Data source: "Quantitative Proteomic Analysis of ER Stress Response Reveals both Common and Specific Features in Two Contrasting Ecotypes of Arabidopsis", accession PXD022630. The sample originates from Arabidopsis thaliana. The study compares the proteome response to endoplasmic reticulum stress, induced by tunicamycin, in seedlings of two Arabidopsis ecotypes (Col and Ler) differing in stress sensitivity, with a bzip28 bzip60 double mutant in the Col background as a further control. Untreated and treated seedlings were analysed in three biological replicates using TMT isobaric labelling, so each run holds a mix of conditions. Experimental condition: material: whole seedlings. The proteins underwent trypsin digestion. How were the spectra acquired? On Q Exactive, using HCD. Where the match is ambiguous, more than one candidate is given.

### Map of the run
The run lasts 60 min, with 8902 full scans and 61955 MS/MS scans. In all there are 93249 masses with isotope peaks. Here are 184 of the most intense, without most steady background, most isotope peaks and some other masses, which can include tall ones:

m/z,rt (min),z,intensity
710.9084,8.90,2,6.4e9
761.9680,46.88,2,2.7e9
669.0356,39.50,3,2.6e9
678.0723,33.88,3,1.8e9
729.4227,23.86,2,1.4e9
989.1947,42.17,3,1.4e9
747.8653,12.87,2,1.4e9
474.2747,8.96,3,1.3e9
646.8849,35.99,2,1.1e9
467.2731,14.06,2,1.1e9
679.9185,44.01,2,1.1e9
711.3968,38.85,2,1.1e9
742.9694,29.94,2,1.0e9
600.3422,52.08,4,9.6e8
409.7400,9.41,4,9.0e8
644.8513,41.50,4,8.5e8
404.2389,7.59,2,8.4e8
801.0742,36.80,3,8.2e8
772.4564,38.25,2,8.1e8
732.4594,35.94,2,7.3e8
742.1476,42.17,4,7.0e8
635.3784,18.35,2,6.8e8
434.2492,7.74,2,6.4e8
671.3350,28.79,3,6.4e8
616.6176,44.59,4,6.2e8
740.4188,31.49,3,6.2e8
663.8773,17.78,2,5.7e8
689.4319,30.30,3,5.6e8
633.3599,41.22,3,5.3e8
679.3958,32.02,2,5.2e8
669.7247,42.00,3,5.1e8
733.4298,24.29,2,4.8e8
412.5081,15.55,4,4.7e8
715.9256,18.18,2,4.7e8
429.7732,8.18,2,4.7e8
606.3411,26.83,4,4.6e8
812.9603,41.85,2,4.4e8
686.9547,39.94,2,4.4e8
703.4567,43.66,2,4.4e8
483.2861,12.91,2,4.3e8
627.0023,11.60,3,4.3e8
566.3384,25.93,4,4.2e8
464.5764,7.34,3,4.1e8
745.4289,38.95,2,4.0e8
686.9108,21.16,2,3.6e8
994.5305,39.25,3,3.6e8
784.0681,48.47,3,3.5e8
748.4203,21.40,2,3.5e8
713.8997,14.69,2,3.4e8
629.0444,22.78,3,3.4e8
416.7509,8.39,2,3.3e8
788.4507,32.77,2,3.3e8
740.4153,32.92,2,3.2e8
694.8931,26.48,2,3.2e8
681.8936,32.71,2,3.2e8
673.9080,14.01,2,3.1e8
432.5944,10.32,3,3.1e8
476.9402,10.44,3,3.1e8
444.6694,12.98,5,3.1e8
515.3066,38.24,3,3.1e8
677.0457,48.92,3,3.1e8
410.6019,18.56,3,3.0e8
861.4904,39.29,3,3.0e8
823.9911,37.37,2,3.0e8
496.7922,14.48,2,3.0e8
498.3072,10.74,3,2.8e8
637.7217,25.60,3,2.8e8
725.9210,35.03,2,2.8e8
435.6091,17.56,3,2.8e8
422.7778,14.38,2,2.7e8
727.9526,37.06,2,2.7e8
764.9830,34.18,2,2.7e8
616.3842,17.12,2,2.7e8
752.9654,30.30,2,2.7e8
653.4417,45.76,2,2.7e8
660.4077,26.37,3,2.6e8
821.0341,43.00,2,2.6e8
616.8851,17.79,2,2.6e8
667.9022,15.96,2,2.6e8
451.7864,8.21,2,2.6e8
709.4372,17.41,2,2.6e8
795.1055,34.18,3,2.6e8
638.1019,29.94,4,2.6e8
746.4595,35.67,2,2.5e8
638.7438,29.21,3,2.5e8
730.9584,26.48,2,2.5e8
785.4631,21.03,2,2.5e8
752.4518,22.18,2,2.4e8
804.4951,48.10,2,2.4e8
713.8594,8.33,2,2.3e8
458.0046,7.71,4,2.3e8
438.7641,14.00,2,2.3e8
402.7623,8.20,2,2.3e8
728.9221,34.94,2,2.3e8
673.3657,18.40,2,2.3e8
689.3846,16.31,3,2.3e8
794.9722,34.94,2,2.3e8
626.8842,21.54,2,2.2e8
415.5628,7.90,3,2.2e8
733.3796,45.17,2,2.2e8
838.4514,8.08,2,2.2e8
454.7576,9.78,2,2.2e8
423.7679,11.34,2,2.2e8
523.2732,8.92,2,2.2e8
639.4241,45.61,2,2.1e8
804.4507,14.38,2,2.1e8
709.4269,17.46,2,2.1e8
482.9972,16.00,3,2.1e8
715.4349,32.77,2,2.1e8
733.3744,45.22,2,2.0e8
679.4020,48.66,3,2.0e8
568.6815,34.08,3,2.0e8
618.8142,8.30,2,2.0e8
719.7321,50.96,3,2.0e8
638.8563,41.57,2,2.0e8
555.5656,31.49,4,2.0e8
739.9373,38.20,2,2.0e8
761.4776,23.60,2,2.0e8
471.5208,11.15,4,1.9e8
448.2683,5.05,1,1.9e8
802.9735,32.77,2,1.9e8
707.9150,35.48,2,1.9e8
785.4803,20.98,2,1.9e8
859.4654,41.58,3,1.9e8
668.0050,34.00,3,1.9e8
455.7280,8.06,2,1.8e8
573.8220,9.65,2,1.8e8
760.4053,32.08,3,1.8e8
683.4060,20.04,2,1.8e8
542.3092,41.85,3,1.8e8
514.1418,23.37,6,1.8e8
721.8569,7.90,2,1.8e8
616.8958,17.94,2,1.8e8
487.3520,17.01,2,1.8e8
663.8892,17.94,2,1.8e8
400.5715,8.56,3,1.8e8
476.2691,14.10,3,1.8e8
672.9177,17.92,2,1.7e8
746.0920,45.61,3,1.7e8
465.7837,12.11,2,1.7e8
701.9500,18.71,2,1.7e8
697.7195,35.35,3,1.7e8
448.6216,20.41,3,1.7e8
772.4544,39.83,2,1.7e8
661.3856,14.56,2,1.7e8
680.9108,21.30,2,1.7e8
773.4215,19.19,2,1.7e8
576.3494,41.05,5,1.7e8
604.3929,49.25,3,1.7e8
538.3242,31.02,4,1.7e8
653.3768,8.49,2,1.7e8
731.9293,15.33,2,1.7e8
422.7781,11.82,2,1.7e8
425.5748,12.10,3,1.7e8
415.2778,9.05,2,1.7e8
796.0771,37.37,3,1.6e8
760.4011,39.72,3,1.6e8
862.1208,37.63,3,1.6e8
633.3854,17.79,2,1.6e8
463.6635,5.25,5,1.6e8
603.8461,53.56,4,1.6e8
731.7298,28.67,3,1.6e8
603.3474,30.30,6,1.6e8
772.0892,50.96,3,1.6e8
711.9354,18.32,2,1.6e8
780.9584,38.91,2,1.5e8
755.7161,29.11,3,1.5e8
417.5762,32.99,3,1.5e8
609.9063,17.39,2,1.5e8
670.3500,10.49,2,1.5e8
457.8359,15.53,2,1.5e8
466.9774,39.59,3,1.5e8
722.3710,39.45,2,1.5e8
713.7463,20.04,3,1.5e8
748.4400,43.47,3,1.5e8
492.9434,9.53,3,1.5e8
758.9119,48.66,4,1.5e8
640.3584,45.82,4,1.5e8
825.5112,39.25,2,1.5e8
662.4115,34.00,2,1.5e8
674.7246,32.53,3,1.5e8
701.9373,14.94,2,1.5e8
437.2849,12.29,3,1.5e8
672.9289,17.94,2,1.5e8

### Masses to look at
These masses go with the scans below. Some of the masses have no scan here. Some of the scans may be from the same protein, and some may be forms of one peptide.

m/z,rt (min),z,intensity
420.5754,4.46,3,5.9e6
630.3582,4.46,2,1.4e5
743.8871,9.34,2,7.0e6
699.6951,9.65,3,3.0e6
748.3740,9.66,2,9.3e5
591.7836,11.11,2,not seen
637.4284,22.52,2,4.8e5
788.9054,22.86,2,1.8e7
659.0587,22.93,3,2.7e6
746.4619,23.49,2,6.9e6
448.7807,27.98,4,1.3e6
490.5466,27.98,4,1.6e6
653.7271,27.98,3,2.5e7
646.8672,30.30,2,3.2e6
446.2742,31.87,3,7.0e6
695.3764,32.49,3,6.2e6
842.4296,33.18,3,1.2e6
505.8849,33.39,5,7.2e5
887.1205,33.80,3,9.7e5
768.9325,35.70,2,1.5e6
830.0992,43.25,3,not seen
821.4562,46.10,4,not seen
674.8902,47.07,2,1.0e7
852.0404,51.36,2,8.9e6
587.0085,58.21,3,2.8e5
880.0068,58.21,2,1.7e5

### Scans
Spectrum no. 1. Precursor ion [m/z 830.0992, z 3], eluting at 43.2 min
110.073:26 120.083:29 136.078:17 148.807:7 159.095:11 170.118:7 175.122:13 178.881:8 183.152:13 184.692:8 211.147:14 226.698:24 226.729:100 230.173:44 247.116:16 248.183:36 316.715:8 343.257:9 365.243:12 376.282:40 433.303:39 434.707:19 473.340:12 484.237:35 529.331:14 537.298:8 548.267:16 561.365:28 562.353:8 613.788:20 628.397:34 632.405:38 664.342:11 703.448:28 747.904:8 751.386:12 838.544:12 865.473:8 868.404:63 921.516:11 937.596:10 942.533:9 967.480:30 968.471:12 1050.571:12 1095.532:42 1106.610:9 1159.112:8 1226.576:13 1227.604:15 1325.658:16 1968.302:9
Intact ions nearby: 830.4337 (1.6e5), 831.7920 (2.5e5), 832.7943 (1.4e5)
Likeliest peptide: [TMT6plex]-GYSSEDVQMVIESMAAQGK[TMT6plex]
Probability correct: 99%
From: Ferredoxin-dependent glutamate synthase 2, chloroplastic (GLU2, Q9T0P4)
Marked peaks: y1 = 376.282 | y2 = 433.303 | y3 = 561.365 | y4 = 632.405 | y5 = 703.448 | y7 = 921.516 | y8 = 1050.571 | b3 = 537.298 | b6 = 868.404 | b7 = 967.480 | b8 = 1095.532 | b9 = 1226.576 | b10 = 1325.658 | imm. Y = 136.078 | intact tag = 230.173 | b7 isotope = 968.471

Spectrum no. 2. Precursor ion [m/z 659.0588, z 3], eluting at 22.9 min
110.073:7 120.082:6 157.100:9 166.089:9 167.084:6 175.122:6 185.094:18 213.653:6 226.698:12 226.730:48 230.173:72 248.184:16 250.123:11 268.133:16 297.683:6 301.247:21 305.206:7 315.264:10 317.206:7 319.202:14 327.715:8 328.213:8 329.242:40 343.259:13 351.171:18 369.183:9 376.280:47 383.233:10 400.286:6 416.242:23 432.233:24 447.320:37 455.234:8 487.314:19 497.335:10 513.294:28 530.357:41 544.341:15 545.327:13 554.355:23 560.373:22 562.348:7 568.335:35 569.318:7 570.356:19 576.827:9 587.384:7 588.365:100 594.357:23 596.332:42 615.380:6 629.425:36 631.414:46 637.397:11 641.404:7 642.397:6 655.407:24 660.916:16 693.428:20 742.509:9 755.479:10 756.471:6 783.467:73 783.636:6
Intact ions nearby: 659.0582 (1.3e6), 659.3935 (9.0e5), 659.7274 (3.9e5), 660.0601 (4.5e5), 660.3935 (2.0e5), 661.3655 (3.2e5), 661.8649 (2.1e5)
Likeliest peptide: [TMT6plex]-VPAGTQPSTTLVM[Oxidation]AK[TMT6plex]
Probability correct: 99%
From: Chaperone protein dnaJ A6, chloroplastic (DJA6, Q9SJZ7)
Marked peaks: y1 = 376.280 | y2 = 447.320 | y3 = 594.357 | y3++ = 297.683 | y4 = 693.428 | b1 = 329.242 | b3 = 497.335 | b4 = 554.355 | b5 = 655.407 | b6 = 783.467 | y3-CH4SO = 530.357 | y4-CH4SO = 629.425 | y5-CH4SO = 742.509 | b5-H2O = 637.397 | a1 = 301.247 | a6 = 755.479 | int(PAGTQ) = 455.234 | intact tag = 230.173 | a6 isotope = 756.471

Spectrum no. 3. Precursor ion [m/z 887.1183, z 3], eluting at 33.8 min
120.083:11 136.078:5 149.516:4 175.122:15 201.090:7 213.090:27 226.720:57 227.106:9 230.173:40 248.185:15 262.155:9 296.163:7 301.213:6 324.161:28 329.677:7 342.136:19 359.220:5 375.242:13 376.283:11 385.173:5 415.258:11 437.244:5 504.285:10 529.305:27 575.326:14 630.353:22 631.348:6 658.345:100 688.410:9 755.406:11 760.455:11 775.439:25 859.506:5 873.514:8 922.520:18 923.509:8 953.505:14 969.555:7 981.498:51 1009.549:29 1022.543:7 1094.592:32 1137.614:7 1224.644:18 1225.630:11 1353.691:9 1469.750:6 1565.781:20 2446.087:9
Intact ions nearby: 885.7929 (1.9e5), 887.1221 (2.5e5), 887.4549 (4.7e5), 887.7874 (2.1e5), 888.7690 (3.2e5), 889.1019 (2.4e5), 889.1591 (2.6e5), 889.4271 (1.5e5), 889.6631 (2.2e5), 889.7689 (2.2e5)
Likeliest peptide: [TMT6plex]-ANNEPPELPDESQSFSLAEISR
Probability correct: 99%
From: PEARLI4 (AXX17_At2g16410, A0A178VXB3)
Marked peaks: y1 = 175.122 | y2 = 262.155 | y3 = 375.242 | y4 = 504.285 | y5 = 575.326 | y6 = 688.410 | y7 = 775.439 | y8 = 922.520 | y9 = 1009.549 | y10 = 1137.614 | y11 = 1224.644 | y12 = 1353.691 | y14 = 1565.781 | b1 = 301.213 | b2 = 415.258 | b3 = 529.305 | b4 = 658.345 | b5 = 755.406 | b7 = 981.498 | b8 = 1094.592 | a4 = 630.353 | a7 = 953.505 | int(AE) = 201.090 | int(PD) = 213.090 | int(EP) = 227.106 | int(EPP) = 324.161 | int(PDE) = 342.136 | int(PPEL) = 437.244 | imm. F = 120.083 | intact tag = 230.173 | a4 isotope = 631.348 | y8 isotope = 923.509 | y11 isotope = 1225.630

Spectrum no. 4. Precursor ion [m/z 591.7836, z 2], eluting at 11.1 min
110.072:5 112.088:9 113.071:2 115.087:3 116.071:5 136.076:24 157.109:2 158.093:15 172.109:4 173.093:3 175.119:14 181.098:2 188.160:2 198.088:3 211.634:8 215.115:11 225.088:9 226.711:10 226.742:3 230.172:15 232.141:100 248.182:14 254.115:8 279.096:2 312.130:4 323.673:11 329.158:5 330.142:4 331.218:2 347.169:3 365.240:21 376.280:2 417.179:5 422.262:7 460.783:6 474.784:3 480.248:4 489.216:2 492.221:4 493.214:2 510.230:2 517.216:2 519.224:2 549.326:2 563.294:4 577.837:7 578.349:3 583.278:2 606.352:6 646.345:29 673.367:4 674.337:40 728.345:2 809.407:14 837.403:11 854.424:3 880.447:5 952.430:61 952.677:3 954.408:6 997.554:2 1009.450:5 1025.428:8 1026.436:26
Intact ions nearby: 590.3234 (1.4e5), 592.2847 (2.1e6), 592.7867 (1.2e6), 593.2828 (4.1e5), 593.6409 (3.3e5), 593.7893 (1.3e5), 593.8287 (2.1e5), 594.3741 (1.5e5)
Likeliest peptide: no reliable match

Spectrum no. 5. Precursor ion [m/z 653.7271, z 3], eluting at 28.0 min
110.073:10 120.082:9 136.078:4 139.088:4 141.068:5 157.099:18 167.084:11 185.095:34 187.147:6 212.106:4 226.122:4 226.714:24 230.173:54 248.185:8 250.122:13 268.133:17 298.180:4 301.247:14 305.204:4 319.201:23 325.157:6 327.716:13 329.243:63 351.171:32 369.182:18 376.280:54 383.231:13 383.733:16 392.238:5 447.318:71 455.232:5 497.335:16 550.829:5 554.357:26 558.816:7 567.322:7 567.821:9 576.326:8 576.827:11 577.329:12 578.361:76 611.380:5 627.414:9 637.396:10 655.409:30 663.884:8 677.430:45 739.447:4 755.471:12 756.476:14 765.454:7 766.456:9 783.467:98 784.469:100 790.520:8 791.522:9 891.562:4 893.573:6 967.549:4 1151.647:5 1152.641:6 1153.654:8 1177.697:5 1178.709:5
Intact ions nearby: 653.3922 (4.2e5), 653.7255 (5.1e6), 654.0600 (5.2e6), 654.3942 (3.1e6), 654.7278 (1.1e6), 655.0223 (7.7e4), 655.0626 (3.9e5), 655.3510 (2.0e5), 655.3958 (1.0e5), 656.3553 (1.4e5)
Compared with scan 2, this peptide measures about 16.00 Da lighter. The peaks in common include scan 2's b1, b3, b4, b5, b6, y1 and y2. Shifted by that mass: that scan's y3 to 578.361, y4 to 677.430.
Likeliest peptide: [TMT6plex]-VPAGTQPSTTLVMAK[TMT6plex]
Probability correct: 99%
From: Chaperone protein dnaJ A6, chloroplastic (DJA6, Q9SJZ7)
Marked peaks: y1 = 376.280 | y2 = 447.318 | y3 = 578.361 | y4 = 677.430 | y5 = 790.520 | y6 = 891.562 | b1 = 329.243 | b3 = 497.335 | b4 = 554.357 | b5 = 655.409 | b6 = 783.467 | b8 = 967.549 | b5-H2O = 637.396 | b6-H2O = 765.454 | b10-H2O = 1151.647 | a1 = 301.247 | a5 = 627.414 | a6 = 755.471 | int(PS-CO) = 157.099 | int(PS-H2O) = 167.084 | int(PS) = 185.095 | int(QP) = 226.122 | int(PAGTQ) = 455.232 | intact tag = 230.173 | b10-H2O isotope = 1152.641 | b10-H2O 2nd isotope = 1153.654

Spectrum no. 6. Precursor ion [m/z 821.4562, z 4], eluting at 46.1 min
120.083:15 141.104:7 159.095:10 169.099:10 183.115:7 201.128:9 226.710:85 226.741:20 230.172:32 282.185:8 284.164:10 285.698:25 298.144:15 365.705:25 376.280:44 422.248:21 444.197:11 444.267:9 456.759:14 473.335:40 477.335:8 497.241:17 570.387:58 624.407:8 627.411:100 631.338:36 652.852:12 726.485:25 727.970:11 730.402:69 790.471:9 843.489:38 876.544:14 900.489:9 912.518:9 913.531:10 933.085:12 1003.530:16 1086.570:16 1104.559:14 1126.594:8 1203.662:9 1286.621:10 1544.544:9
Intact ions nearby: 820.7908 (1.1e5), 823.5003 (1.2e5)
Likeliest peptide: [TMT6plex]-GDTQVLC[Carbamidomethyl]TVTLGAPAEAQSLDSLVGPPK[TMT6plex]
Probability correct: 90%
From: Polyribonucleotide nucleotidyltransferase 2, mitochondrial (PNP2, Q9S7G6)
Marked peaks: y1 = 376.280 | y2 = 473.335 | y3 = 570.387 | y3++ = 285.698 | y4 = 627.411 | y5 = 726.485 | b4 = 631.338 | b5 = 730.402 | b6 = 843.489 | b7 = 1003.530 | b8 = 1104.559 | b8-H2O = 1086.570 | int(AP-CO) = 141.104 | int(AP) = 169.099 | int(TV-H2O) = 183.115 | int(TV) = 201.128 | int(PAE) = 298.144 | int(PAEAQ) = 497.241 | intact tag = 230.172

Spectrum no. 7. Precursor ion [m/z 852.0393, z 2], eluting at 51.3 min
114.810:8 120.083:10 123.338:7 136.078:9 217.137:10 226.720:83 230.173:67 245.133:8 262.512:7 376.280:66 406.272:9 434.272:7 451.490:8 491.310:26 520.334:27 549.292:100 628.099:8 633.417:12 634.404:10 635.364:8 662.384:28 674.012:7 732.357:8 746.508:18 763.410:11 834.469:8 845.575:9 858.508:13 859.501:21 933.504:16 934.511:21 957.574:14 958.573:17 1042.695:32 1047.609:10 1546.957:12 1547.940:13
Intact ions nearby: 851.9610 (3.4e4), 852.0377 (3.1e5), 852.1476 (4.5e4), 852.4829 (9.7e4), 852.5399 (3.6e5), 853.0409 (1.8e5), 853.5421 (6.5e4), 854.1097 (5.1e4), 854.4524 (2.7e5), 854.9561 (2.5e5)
Likeliest peptide: [TMT6plex]-GFDLPVVLLGSK[TMT6plex]
Probability correct: 99%
From: 4-coumarate--CoA ligase-like 7 (4CLL7, Q9M0X9)
Marked peaks: y1 = 376.280 | y3 = 520.334 | y4 = 633.417 | y5 = 746.508 | y6 = 845.575 | b2 = 434.272 | b3 = 549.292 | b4 = 662.384 | b6 = 858.508 | b7 = 957.574 | a2 = 406.272 | imm. F = 120.083 | intact tag = 230.173

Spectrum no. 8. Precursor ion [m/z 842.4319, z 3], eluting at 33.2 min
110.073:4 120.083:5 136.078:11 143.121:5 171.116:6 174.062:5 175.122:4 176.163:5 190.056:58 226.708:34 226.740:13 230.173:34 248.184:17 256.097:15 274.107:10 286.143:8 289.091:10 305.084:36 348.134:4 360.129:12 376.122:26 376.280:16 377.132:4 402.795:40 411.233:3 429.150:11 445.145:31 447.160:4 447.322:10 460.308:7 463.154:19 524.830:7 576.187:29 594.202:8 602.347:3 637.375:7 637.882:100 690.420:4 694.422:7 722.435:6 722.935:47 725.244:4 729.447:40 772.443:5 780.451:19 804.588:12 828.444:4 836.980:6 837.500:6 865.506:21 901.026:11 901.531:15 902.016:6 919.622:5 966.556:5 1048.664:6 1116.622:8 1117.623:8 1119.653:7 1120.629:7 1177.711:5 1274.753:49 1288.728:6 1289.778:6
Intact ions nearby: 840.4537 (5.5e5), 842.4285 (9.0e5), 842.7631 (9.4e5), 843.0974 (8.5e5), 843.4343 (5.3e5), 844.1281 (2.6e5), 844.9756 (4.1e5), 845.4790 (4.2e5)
Likeliest peptide: [Acetyl]-M[Oxidation]DASMMAGLDGLPEEDK[TMT6plex]AK[TMT6plex]
Probability correct: 80%
Lower-ranked matches: [Acetyl]-MDASM[Oxidation]MAGLDGLPEEDK[TMT6plex]AK[TMT6plex], probability 15%
These differ only in where the modification sits.
From: Mitochondrial import inner membrane translocase subunit TIM9 (TIM9, Q9XGX9)
Marked peaks, assuming the first: y1 = 376.280 | y2 = 447.322 | y3 = 804.588 | y3++ = 402.795 | y4 = 919.622 | y4++ = 460.308 | y5 = 1048.664 | y5++ = 524.830 | y6 = 1177.711 | y7 = 1274.753 | y7++ = 637.882 | y8++ = 694.422 | y9++ = 722.935 | y10++ = 780.451 | y11++ = 836.980 | y12++ = 865.506 | y13++ = 901.026 | y14++ = 966.556 | b1 = 190.056 | b2 = 305.084 | b3 = 376.122 | b4 = 463.154 | b5 = 594.202 | b6 = 725.244 | b4-H2O = 445.145 | b5-H2O = 576.187 | a3 = 348.134 | int(GL-CO) = 143.121 | int(GL) = 171.116 | int(DAS-H2O) = 256.097 | int(DAS) = 274.107 | int(GLD) = 286.143 | int(EDK[TMT6plex]) = 602.347 | int(PEEDK[TMT6plex]) = 828.444 | intact tag = 230.173 | b3 isotope = 377.132 | y13++ isotope = 901.531

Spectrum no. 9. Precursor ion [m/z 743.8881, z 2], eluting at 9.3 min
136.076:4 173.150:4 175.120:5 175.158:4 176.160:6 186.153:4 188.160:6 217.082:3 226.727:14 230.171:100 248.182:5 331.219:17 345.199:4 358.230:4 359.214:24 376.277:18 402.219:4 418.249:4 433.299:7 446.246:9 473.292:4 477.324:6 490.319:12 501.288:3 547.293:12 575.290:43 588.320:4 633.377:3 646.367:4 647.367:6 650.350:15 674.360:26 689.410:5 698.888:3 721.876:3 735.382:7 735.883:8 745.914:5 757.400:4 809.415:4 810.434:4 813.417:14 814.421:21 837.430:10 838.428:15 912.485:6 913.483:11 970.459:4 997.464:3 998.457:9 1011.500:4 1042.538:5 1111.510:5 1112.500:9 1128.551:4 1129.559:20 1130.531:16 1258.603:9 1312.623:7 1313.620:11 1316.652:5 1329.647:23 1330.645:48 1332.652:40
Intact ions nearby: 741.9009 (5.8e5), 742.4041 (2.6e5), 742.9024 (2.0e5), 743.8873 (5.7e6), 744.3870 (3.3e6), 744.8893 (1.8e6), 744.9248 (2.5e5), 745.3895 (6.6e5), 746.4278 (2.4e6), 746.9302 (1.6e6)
Likeliest peptide: [TMT6plex]-ESEVYC[Carbamidomethyl]NK[TMT6plex]
Probability correct: 99%
From: Transmembrane 9 superfamily member 2 (TMN2, Q940S0)
Marked peaks: y1 = 376.277 | y2 = 490.319 | y3 = 650.350 | y4 = 813.417 | y5 = 912.485 | y7 = 1128.551 | b1 = 359.214 | b2 = 446.246 | b3 = 575.290 | b4 = 674.360 | b5 = 837.430 | b6 = 997.464 | b7 = 1111.510 | y2-NH3 = 473.292 | a1 = 331.219 | a2 = 418.249 | a3 = 547.293 | a4 = 646.367 | prec-NH3++ = 735.382 | imm. Y = 136.076 | intact tag = 230.171 | prec-NH3++ isotope = 735.883

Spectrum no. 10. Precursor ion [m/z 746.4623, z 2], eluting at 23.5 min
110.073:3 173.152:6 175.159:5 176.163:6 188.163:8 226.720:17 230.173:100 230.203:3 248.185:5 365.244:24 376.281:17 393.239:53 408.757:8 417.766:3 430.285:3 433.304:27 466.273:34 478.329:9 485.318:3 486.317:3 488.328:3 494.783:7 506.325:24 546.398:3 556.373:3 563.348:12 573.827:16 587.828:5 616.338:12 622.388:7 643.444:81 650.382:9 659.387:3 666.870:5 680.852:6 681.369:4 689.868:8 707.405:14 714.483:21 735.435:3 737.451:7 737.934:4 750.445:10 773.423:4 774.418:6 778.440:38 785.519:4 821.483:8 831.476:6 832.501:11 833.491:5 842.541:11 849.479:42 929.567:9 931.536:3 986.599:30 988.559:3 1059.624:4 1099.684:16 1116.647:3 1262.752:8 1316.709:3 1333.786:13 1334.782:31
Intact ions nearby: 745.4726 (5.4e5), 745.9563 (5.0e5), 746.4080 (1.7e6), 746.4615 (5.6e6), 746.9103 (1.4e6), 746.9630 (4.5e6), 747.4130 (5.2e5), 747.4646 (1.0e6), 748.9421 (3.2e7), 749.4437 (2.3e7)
Likeliest peptide: [TMT6plex]-YIGSGAAPLGK[TMT6plex]
Probability correct: 99%
From: 4-coumarate--CoA ligase-like 7 (4CLL7, Q9M0X9)
Marked peaks: y1 = 376.281 | y2 = 433.304 | y4 = 643.444 | y5 = 714.483 | y6 = 785.519 | y7 = 842.541 | y8 = 929.567 | y9 = 986.599 | y10 = 1099.684 | b1 = 393.239 | b2 = 506.325 | b3 = 563.348 | b4 = 650.382 | b5 = 707.405 | b6 = 778.440 | b7 = 849.479 | b9 = 1059.624 | b10 = 1116.647 | b7-H2O = 831.476 | a1 = 365.244 | a2 = 478.329 | a4 = 622.388 | a6 = 750.445 | a7 = 821.483 | prec-H2O++ = 737.451 | intact tag = 230.173

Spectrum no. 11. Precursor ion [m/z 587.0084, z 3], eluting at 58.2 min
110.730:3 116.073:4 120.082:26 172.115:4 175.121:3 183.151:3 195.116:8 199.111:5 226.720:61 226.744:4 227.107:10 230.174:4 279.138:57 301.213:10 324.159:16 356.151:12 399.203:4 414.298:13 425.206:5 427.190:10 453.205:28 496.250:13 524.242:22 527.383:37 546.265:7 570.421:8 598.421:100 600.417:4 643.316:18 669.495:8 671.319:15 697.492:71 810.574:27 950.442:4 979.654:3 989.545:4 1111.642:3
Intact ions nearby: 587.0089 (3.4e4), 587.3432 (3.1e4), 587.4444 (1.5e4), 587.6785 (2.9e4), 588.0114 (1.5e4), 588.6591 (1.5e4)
Likeliest peptide: [TMT6plex]-ALLAVLPPEEAFPY
Probability correct: 99%
From: Polyribonucleotide nucleotidyltransferase 2, mitochondrial (PNP2, Q9S7G6)
Marked peaks: y2 = 279.138 | b1 = 301.213 | b2 = 414.298 | b3 = 527.383 | b4 = 598.421 | b5 = 697.492 | b6 = 810.574 | a4 = 570.421 | a5 = 669.495 | int(PP) = 195.116 | int(PE-CO) = 199.111 | int(PE) = 227.107 | int(PPE) = 324.159 | int(PEE) = 356.151 | int(PEEA) = 427.190 | int(PPEE) = 453.205 | int(PPEEA) = 524.242 | int(PPEEAF) = 671.319 | imm. F = 120.082 | intact tag = 230.174

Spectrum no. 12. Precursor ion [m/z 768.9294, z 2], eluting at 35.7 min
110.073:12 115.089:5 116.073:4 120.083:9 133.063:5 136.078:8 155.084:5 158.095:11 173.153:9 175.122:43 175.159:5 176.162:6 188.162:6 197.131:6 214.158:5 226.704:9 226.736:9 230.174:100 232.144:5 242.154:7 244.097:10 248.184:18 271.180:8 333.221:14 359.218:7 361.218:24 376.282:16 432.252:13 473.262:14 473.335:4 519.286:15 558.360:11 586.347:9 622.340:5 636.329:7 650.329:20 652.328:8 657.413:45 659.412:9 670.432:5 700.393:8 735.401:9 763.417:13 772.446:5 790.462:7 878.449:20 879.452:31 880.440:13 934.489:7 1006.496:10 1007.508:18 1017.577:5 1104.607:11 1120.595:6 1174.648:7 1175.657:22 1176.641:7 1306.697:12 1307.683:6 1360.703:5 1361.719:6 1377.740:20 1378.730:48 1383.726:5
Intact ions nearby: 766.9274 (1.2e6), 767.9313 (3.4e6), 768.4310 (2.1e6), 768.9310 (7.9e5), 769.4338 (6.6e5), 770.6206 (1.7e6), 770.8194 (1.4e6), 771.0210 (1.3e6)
Likeliest peptide: [TMT6plex]-MASMIDQLQLR selected as M+2
Probability correct: 95%
From: Mitochondrial import inner membrane translocase subunit TIM9 (TIM9, Q9XGX9)
Marked peaks: y1 = 175.122 | y5 = 657.413 | y6 = 772.446 | y10 = 1174.648 | b1 = 361.218 | b2 = 432.252 | b3 = 519.286 | b4 = 650.329 | b5 = 763.417 | b6 = 878.449 | b7 = 1006.496 | b10 = 1360.703 | y1-NH3 = 158.095 | y2-NH3 = 271.180 | a1 = 333.221 | a4 = 622.340 | intact tag = 230.174 | b6 isotope = 879.452 | b7 isotope = 1007.508 | y10 isotope = 1175.657 | b10 isotope = 1361.719

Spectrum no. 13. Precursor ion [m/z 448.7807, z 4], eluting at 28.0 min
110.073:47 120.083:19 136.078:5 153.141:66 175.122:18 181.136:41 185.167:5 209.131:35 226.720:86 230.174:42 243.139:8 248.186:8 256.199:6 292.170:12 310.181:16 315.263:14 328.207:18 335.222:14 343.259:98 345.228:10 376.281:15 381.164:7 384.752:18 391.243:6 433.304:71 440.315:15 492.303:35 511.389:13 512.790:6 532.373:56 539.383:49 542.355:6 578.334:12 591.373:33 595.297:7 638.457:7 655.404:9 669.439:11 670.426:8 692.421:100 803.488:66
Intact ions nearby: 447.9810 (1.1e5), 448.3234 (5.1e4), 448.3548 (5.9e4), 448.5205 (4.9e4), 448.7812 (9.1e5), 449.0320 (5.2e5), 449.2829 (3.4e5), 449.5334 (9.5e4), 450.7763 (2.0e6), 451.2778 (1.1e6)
Likeliest peptide: [TMT6plex]-IPVVLENEHVGK[TMT6plex]
Probability correct: 99%
From: Protein HOTHEAD (HTH, Q9S746)
Marked peaks: y1 = 376.281 | y2 = 433.304 | y3 = 532.373 | y4 = 669.439 | y4++ = 335.222 | b1 = 343.259 | b2 = 440.315 | b3 = 539.383 | b4 = 638.457 | a1 = 315.263 | a3 = 511.389 | int(NEH) = 381.164 | imm. H = 110.073 | intact tag = 230.174

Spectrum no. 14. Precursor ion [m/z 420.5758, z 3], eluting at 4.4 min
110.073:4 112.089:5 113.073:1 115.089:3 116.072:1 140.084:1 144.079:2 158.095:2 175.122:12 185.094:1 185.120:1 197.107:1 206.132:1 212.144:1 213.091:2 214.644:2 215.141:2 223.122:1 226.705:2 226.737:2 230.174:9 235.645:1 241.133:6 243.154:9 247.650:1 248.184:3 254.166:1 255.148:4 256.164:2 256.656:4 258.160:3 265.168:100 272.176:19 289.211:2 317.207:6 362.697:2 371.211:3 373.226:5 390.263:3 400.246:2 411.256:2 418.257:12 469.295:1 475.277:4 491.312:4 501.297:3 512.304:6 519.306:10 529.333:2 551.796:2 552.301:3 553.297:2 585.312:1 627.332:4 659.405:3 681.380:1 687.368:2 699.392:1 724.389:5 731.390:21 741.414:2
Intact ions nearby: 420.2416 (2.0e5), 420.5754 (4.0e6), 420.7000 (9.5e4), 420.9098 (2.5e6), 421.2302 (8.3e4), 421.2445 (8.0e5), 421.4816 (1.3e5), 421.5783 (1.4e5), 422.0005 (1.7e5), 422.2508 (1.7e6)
Likeliest peptide: [TMT6plex]-STTPDTRPR
Probability correct: 99%
From: PEARLI4 (AXX17_At2g16410, A0A178VXB3)
Marked peaks: y1 = 175.122 | y2 = 272.176 | y3++ = 214.644 | y4 = 529.333 | y4++ = 265.168 | y6 = 741.414 | y6++ = 371.211 | b1 = 317.207 | b2 = 418.257 | b3 = 519.306 | b5 = 731.390 | y1-NH3 = 158.095 | y2-H2O = 254.166 | y2-NH3 = 255.148 | y3-NH3 = 411.256 | y3-NH3++ = 206.132 | y4-NH3 = 512.304 | y4-H2O++ = 256.164 | y4-NH3++ = 256.656 | y5-NH3 = 627.332 | y6-NH3 = 724.389 | y6-NH3++ = 362.697 | b2-H2O = 400.246 | b3-H2O = 501.297 | a1 = 289.211 | a2 = 390.263 | a3 = 491.312 | int(PD-CO) = 185.094 | int(PD) = 213.091 | int(TR) = 258.160 | imm. R-NH3 = 112.089 | intact tag = 230.174

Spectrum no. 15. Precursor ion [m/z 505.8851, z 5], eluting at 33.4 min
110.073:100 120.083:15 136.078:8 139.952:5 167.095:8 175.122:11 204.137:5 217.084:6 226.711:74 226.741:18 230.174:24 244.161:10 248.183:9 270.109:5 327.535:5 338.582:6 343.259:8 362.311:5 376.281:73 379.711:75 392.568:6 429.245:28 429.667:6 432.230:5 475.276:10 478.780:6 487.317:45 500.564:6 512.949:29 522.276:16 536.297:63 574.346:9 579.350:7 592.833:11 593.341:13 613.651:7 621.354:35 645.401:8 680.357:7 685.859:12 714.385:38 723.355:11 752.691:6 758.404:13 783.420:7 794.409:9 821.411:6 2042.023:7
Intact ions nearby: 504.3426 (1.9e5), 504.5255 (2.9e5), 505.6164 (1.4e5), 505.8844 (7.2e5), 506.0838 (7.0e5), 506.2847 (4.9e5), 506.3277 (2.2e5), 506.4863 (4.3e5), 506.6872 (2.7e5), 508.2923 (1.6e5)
Likeliest peptide: [TMT6plex]-DYIHVVDLADGHIC[Carbamidomethyl]ALQK[TMT6plex]
Probability correct: 99%
From: UDP-glucose 4-epimerase 4 (UGE4, Q9C7W7)
Marked peaks: y1 = 376.281 | b3 = 621.354 | b4 = 758.404 | b4++ = 379.711 | b5++ = 429.245 | b6++ = 478.780 | b7++ = 536.297 | b8++ = 592.833 | b10++ = 685.859 | b11++ = 714.385 | b12+++ = 522.276 | y2-NH3 = 487.317 | y2-NH3++ = 244.161 | imm. H = 110.073 | imm. Y = 136.078 | intact tag = 230.174 | b8++ isotope = 593.341

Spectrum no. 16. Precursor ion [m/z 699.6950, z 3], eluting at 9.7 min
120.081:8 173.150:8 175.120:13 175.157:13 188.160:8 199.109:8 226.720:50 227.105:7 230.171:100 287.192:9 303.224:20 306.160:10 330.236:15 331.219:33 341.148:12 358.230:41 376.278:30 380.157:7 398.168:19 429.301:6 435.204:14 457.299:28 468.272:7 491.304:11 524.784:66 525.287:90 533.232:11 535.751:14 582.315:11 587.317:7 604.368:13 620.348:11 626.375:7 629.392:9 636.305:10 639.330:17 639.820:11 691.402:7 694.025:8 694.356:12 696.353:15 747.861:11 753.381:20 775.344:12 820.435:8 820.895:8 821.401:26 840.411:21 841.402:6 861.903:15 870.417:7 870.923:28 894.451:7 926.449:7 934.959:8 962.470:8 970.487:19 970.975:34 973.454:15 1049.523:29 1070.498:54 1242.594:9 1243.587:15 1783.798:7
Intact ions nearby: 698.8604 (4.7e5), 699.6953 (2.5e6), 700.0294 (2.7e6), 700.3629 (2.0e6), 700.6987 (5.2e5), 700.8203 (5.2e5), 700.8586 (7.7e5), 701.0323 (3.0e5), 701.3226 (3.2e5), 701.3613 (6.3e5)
Likeliest peptide: [TMT6plex]-QVFSEGGDTGNREDK[TMT6plex]
Probability correct: 99%
From: Large ribosomal subunit protein uL30z (RPL7A, Q9SAI5)
Marked peaks: y1 = 376.278 | y2 = 491.304 | y3 = 620.348 | y7++ = 524.784 | y10++ = 639.330 | y13++ = 820.895 | y14++ = 870.417 | b1 = 358.230 | b2 = 457.299 | b3 = 604.368 | b4 = 691.402 | b5 = 820.435 | b8 = 1049.523 | y14-NH3++ = 861.903 | a1 = 330.236 | a2 = 429.301 | prec-NH3+++ = 694.025 | imm. F = 120.081 | intact tag = 230.171 | prec-NH3+++ isotope = 694.356

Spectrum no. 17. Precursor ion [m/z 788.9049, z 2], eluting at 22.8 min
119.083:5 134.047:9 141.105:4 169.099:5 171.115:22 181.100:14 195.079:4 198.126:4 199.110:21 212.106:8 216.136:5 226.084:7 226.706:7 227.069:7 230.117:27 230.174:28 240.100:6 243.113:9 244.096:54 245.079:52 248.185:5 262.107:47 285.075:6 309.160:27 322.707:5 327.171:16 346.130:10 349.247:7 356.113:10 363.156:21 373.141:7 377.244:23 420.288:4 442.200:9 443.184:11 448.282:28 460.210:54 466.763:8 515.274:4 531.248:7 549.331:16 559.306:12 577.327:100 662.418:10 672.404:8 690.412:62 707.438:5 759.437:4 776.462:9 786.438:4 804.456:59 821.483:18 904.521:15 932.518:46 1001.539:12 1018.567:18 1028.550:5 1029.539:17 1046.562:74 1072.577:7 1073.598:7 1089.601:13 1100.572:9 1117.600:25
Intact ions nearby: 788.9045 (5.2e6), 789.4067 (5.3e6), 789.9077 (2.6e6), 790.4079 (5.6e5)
Likeliest peptide: [TMT6plex]-FAELNQNAPTQD
Probability correct: 99%
From: Mitochondrial import inner membrane translocase subunit TIM9 (TIM9, Q9XGX9)
Marked peaks: y1 = 134.047 | y2 = 262.107 | y3 = 363.156 | y4 = 460.210 | y5 = 531.248 | b1 = 377.244 | b2 = 448.282 | b3 = 577.327 | b4 = 690.412 | b5 = 804.456 | b6 = 932.518 | b7 = 1046.562 | b8 = 1117.600 | y2-H2O = 244.096 | y2-NH3 = 245.079 | y3-NH3 = 346.130 | y4-H2O = 442.200 | y4-NH3 = 443.184 | b4-H2O = 672.404 | b7-H2O = 1028.550 | b7-NH3 = 1029.539 | b8-NH3 = 1100.572 | a1 = 349.247 | a2 = 420.288 | a3 = 549.331 | a4 = 662.418 | a5 = 776.462 | a6 = 904.521 | a7 = 1018.567 | a8 = 1089.601 | int(AP-CO) = 141.105 | int(AP) = 169.099 | int(PT-CO) = 171.115 | int(PT-H2O) = 181.100 | int(PT) = 199.110 | int(TQ-H2O) = 212.106 | int(TQ) = 230.117 | int(NQ) = 243.113 | int(PTQ-H2O) = 309.160 | int(PTQ) = 327.171 | intact tag = 230.174

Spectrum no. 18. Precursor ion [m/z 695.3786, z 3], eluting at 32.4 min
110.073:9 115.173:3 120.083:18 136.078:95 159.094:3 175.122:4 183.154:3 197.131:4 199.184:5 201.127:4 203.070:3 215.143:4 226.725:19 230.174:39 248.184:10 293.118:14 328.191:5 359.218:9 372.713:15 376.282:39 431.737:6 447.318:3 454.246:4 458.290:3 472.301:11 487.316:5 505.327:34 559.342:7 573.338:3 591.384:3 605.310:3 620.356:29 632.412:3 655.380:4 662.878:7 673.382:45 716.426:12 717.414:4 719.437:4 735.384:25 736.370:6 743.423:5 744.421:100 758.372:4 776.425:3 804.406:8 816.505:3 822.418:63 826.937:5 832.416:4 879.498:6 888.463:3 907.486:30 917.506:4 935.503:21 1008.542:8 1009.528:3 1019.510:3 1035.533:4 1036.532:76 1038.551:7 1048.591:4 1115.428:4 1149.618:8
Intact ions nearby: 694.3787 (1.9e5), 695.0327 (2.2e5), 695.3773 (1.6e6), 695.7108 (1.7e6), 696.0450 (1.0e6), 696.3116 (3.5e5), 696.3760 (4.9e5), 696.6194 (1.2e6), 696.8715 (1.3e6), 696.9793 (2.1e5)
Likeliest peptide: [TMT6plex]-EISNAYEILSDDEK[TMT6plex]
Probability correct: 99%
From: a variant or close relative of Chaperone protein dnaJ A6, chloroplastic (DJA6, Q9SJZ7)
Marked peaks: y1 = 376.282 | y2 = 505.327 | y3 = 620.356 | y4 = 735.384 | y5 = 822.418 | y6 = 935.503 | y7 = 1048.591 | b1 = 359.218 | b2 = 472.301 | b3 = 559.342 | b4 = 673.382 | b5 = 744.421 | b6 = 907.486 | b7 = 1036.532 | b8 = 1149.618 | y2-H2O = 487.316 | y5-H2O = 804.406 | b7-NH3 = 1019.510 | a5 = 716.426 | a6 = 879.498 | a7 = 1008.542 | int(IS) = 201.127 | int(SD) = 203.070 | int(YE) = 293.118 | imm. Y = 136.078 | intact tag = 230.174

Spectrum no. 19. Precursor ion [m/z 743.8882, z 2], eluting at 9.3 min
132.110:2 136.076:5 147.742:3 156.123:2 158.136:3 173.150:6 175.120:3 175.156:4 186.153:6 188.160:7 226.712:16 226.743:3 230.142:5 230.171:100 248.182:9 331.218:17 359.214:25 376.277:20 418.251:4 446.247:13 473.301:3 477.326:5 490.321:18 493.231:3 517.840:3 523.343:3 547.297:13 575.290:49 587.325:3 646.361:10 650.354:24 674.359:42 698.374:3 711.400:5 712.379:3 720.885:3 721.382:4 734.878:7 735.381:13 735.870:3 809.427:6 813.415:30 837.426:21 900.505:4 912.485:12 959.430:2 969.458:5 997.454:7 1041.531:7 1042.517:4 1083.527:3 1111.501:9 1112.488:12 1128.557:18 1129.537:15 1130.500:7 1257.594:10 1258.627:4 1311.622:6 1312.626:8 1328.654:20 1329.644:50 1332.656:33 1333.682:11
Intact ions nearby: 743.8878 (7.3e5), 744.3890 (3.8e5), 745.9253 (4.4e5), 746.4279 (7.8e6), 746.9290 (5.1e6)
The same precursor as scan 9 and at about the same time. Shared peaks include scan 9's b6, b7, y1, y2, y3, y4, y5 and y7.
Likeliest peptide: [TMT6plex]-ESEVYC[Carbamidomethyl]NK[TMT6plex]
Probability correct: 99%
From: Transmembrane 9 superfamily member 2 (TMN2, Q940S0)
Marked peaks: y1 = 376.277 | y2 = 490.321 | y3 = 650.354 | y4 = 813.415 | y5 = 912.485 | y6 = 1041.531 | y7 = 1128.557 | b1 = 359.214 | b2 = 446.247 | b3 = 575.290 | b4 = 674.359 | b5 = 837.426 | b6 = 997.454 | b7 = 1111.501 | a1 = 331.218 | a2 = 418.251 | a3 = 547.297 | a4 = 646.361 | a5 = 809.427 | a6 = 969.458 | prec-H2O++ = 734.878 | prec-NH3++ = 735.381 | imm. Y = 136.076 | intact tag = 230.171 | prec-NH3++ isotope = 735.870 | y6 isotope = 1042.517 | b7 isotope = 1112.488

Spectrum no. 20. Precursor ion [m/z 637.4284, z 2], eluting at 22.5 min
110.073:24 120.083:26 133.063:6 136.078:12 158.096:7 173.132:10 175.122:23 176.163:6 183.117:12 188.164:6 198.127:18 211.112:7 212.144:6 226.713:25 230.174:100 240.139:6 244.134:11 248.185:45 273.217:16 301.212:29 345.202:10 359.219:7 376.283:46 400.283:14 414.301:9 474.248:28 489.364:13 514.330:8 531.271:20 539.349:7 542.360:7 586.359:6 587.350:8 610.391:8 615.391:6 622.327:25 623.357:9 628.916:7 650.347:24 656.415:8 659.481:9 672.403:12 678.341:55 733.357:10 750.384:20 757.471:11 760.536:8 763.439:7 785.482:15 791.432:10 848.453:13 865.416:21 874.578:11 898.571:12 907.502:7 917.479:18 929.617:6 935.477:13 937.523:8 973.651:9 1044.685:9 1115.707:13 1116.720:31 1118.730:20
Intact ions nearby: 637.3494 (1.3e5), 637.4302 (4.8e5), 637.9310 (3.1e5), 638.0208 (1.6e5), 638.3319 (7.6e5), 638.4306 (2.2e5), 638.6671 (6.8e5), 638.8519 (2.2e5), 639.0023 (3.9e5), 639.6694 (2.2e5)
Likeliest peptide: [TMT6plex]-AVNTGLLK[TMT6plex]
Probability correct: 99%
From: Ferredoxin-dependent glutamate synthase 2, chloroplastic (GLU2, Q9T0P4)
Marked peaks: y1 = 376.283 | y2 = 489.364 | y4 = 659.481 | y5 = 760.536 | y6 = 874.578 | y7 = 973.651 | b1 = 301.212 | b2 = 400.283 | b3 = 514.330 | b4 = 615.391 | b5 = 672.403 | b6 = 785.482 | b7 = 898.571 | a1 = 273.217 | prec-NH3++ = 628.916 | intact tag = 230.174

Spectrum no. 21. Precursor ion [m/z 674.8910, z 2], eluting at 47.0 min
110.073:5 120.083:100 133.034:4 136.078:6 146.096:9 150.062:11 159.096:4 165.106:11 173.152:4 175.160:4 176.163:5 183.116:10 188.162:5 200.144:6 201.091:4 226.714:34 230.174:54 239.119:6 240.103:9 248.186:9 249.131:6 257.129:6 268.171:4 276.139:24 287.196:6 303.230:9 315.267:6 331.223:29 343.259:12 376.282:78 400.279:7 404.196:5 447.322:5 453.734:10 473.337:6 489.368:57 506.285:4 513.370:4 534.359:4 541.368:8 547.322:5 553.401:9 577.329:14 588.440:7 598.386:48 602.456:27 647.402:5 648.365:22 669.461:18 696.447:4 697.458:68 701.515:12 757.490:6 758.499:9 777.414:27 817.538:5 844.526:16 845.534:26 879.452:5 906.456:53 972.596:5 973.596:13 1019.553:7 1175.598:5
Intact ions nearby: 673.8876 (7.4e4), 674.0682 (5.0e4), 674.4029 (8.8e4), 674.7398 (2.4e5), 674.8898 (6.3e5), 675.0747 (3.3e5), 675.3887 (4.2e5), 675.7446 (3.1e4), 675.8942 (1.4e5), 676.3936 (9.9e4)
Likeliest peptide: [TMT6plex]-TPLGVFQQVM
Probability correct: 99%
From: Chaperone protein dnaJ A6, chloroplastic (DJA6, Q9SJZ7)
Marked peaks: y1 = 150.062 | y2 = 249.131 | b1 = 331.223 | b3 = 541.368 | b4 = 598.386 | b5 = 697.458 | b6 = 844.526 | b7 = 972.596 | a1 = 303.230 | a2 = 400.279 | a3 = 513.370 | a5 = 669.461 | int(PLG) = 268.171 | int(FQQ) = 404.196 | imm. F = 120.083 | intact tag = 230.174

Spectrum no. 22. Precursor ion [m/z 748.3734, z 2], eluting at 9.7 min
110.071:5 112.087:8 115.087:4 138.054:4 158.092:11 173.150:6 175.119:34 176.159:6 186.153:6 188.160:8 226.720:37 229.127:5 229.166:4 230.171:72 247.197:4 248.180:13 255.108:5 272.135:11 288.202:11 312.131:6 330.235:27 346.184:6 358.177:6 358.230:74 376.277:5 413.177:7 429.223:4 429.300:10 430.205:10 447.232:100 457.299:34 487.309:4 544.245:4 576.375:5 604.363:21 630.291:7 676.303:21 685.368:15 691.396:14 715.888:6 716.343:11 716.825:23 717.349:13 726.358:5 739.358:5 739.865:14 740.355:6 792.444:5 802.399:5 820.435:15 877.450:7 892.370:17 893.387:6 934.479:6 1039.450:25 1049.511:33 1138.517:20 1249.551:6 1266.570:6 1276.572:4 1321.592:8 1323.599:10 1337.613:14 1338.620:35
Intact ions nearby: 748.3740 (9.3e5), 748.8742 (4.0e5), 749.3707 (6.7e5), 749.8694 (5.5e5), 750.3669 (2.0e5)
Relative to scan 16, the neutral mass is about 601.33 Da lighter. Shared peaks include scan 16's b1, b2, b3, b4, b5 and b8.
Likeliest peptide: [TMT6plex]-QVFSEGGDTGNR
Probability correct: 90%
From: Large ribosomal subunit protein uL30z (RPL7A, Q9SAI5)
Marked peaks: y1 = 175.119 | y3 = 346.184 | y4 = 447.232 | y7 = 676.303 | y9 = 892.370 | y10 = 1039.450 | y11 = 1138.517 | b1 = 358.230 | b2 = 457.299 | b3 = 604.363 | b4 = 691.396 | b5 = 820.435 | b6 = 877.450 | b7 = 934.479 | b8 = 1049.511 | y1-NH3 = 158.092 | y2-NH3 = 272.135 | y4-H2O = 429.223 | y4-NH3 = 430.205 | y5-H2O = 544.245 | a1 = 330.235 | a2 = 429.300 | a3 = 576.375 | a5 = 792.444 | prec-H2O++ = 739.358 | prec-NH3++ = 739.865 | imm. R-NH3 = 112.087 | intact tag = 230.171 | prec-NH3++ isotope = 740.355 | y9 isotope = 893.387

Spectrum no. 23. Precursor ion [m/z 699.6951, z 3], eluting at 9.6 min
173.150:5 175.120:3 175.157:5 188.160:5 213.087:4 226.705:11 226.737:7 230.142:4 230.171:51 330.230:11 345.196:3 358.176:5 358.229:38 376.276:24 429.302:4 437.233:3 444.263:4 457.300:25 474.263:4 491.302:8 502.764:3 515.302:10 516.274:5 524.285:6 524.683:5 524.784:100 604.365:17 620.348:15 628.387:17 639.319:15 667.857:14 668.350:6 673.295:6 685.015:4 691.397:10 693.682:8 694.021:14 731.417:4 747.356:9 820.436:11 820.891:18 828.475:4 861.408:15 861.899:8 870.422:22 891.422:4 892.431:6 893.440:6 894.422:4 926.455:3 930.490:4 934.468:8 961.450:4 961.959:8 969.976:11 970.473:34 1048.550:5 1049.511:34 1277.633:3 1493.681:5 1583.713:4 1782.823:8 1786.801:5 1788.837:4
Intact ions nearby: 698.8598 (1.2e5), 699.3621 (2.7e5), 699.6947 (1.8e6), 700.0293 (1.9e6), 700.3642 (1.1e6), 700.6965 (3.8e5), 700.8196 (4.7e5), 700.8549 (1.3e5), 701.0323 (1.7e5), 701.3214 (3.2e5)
Same precursor as scan 16 and at about the same time. Shared peaks include scan 16's b8, y1, y2, y3, y7++, y10++, y13++ and y14++.
Likeliest peptide: [TMT6plex]-QVFSEGGDTGNREDK[TMT6plex]
Probability correct: 99%
From: Large ribosomal subunit protein uL30z (RPL7A, Q9SAI5)
Marked peaks: y1 = 376.276 | y2 = 491.302 | y3 = 620.348 | y6++ = 474.263 | y7 = 1048.550 | y7++ = 524.784 | y10 = 1277.633 | y10++ = 639.319 | y12 = 1493.681 | y12++ = 747.356 | y13++ = 820.891 | y14++ = 870.422 | b1 = 358.229 | b2 = 457.300 | b3 = 604.365 | b4 = 691.397 | b5 = 820.436 | b8 = 1049.511 | b14++ = 861.408 | y5-NH3++ = 437.233 | y6-NH3 = 930.490 | y7-NH3++ = 516.274 | y14-NH3++ = 861.899 | a1 = 330.230 | a2 = 429.302 | prec-H2O+++ = 693.682 | prec-NH3+++ = 694.021 | intact tag = 230.171

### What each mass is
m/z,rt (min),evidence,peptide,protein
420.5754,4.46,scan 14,[TMT6plex]-STTPDTRPR,PEARLI4 (A0A178VXB3)
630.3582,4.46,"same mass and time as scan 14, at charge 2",[TMT6plex]-STTPDTRPR,PEARLI4 (A0A178VXB3)
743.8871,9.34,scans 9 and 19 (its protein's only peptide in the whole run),[TMT6plex]-ESEVYC[Carbamidomethyl]NK[TMT6plex],TMN2 (rests on one peptide)
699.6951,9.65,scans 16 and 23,[TMT6plex]-QVFSEGGDTGNREDK[TMT6plex],RPL7A
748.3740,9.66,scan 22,[TMT6plex]-QVFSEGGDTGNR,RPL7A
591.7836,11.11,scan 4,unlabelled,-
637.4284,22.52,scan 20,[TMT6plex]-AVNTGLLK[TMT6plex],GLU2
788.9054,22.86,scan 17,[TMT6plex]-FAELNQNAPTQD,TIM9
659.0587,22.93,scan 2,[TMT6plex]-VPAGTQPSTTLVM[Oxidation]AK[TMT6plex],DJA6
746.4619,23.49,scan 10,[TMT6plex]-YIGSGAAPLGK[TMT6plex],4CLL7
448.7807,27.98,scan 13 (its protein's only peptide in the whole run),[TMT6plex]-IPVVLENEHVGK[TMT6plex],HTH (rests on one peptide)
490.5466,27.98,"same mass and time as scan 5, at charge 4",[TMT6plex]-VPAGTQPSTTLVMAK[TMT6plex],DJA6
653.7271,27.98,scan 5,[TMT6plex]-VPAGTQPSTTLVMAK[TMT6plex],DJA6
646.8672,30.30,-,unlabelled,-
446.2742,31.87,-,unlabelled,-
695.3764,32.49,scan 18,[TMT6plex]-EISNAYEILSDDEK[TMT6plex],a variant or close relative of DJA6
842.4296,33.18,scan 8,[Acetyl]-M[Oxidation]DASMMAGLDGLPEEDK[TMT6plex]AK[TMT6plex] (site uncertain),TIM9
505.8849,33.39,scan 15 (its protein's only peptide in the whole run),[TMT6plex]-DYIHVVDLADGHIC[Carbamidomethyl]ALQK[TMT6plex],UGE4 (rests on one peptide)
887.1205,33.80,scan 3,[TMT6plex]-ANNEPPELPDESQSFSLAEISR,PEARLI4 (A0A178VXB3)
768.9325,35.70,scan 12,[TMT6plex]-MASMIDQLQLR selected as M+2,TIM9
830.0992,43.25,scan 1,[TMT6plex]-GYSSEDVQMVIESMAAQGK[TMT6plex],GLU2
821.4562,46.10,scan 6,[TMT6plex]-GDTQVLC[Carbamidomethyl]TVTLGAPAEAQSLDSLVGPPK[TMT6plex],PNP2
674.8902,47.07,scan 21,[TMT6plex]-TPLGVFQQVM,DJA6
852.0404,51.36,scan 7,[TMT6plex]-GFDLPVVLLGSK[TMT6plex],4CLL7
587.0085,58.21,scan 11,[TMT6plex]-ALLAVLPPEEAFPY,PNP2
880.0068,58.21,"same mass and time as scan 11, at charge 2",[TMT6plex]-ALLAVLPPEEAFPY,PNP2

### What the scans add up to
- Scans 1 and 20: 2 peptides of Ferredoxin-dependent glutamate synthase 2, chloroplastic (GLU2, Q9T0P4). These scans cover residues 562-580 and 818-825 of its 1629 residues.
- Scans 2, 5, 18 and 21: 3 peptides of Chaperone protein dnaJ A6, chloroplastic (DJA6, Q9SJZ7) or of its close relatives.
- Scans 3 and 14: 2 peptides of PEARLI4 (AXX17_At2g16410, A0A178VXB3). These scans cover residues 194-202 and 519-540 of its 747 residues.
- Scans 6 and 11: 2 peptides of Polyribonucleotide nucleotidyltransferase 2, mitochondrial (PNP2, Q9S7G6). These scans cover residues 395-422 and 459-472 of its 991 residues.
- Scans 7 and 10: 2 peptides of 4-coumarate--CoA ligase-like 7 (4CLL7, Q9M0X9). These scans cover residues 142-153 and 311-321 of its 544 residues.
- Scans 8, 12 and 17: 3 peptides of Mitochondrial import inner membrane translocase subunit TIM9 (TIM9, Q9XGX9). These scans cover residues 1-30 and 82-93 of its 93 residues.
- Scans 16, 22 and 23: 2 peptides of Large ribosomal subunit protein uL30z (RPL7A, Q9SAI5). These scans cover residues 224-238 of its 247 residues.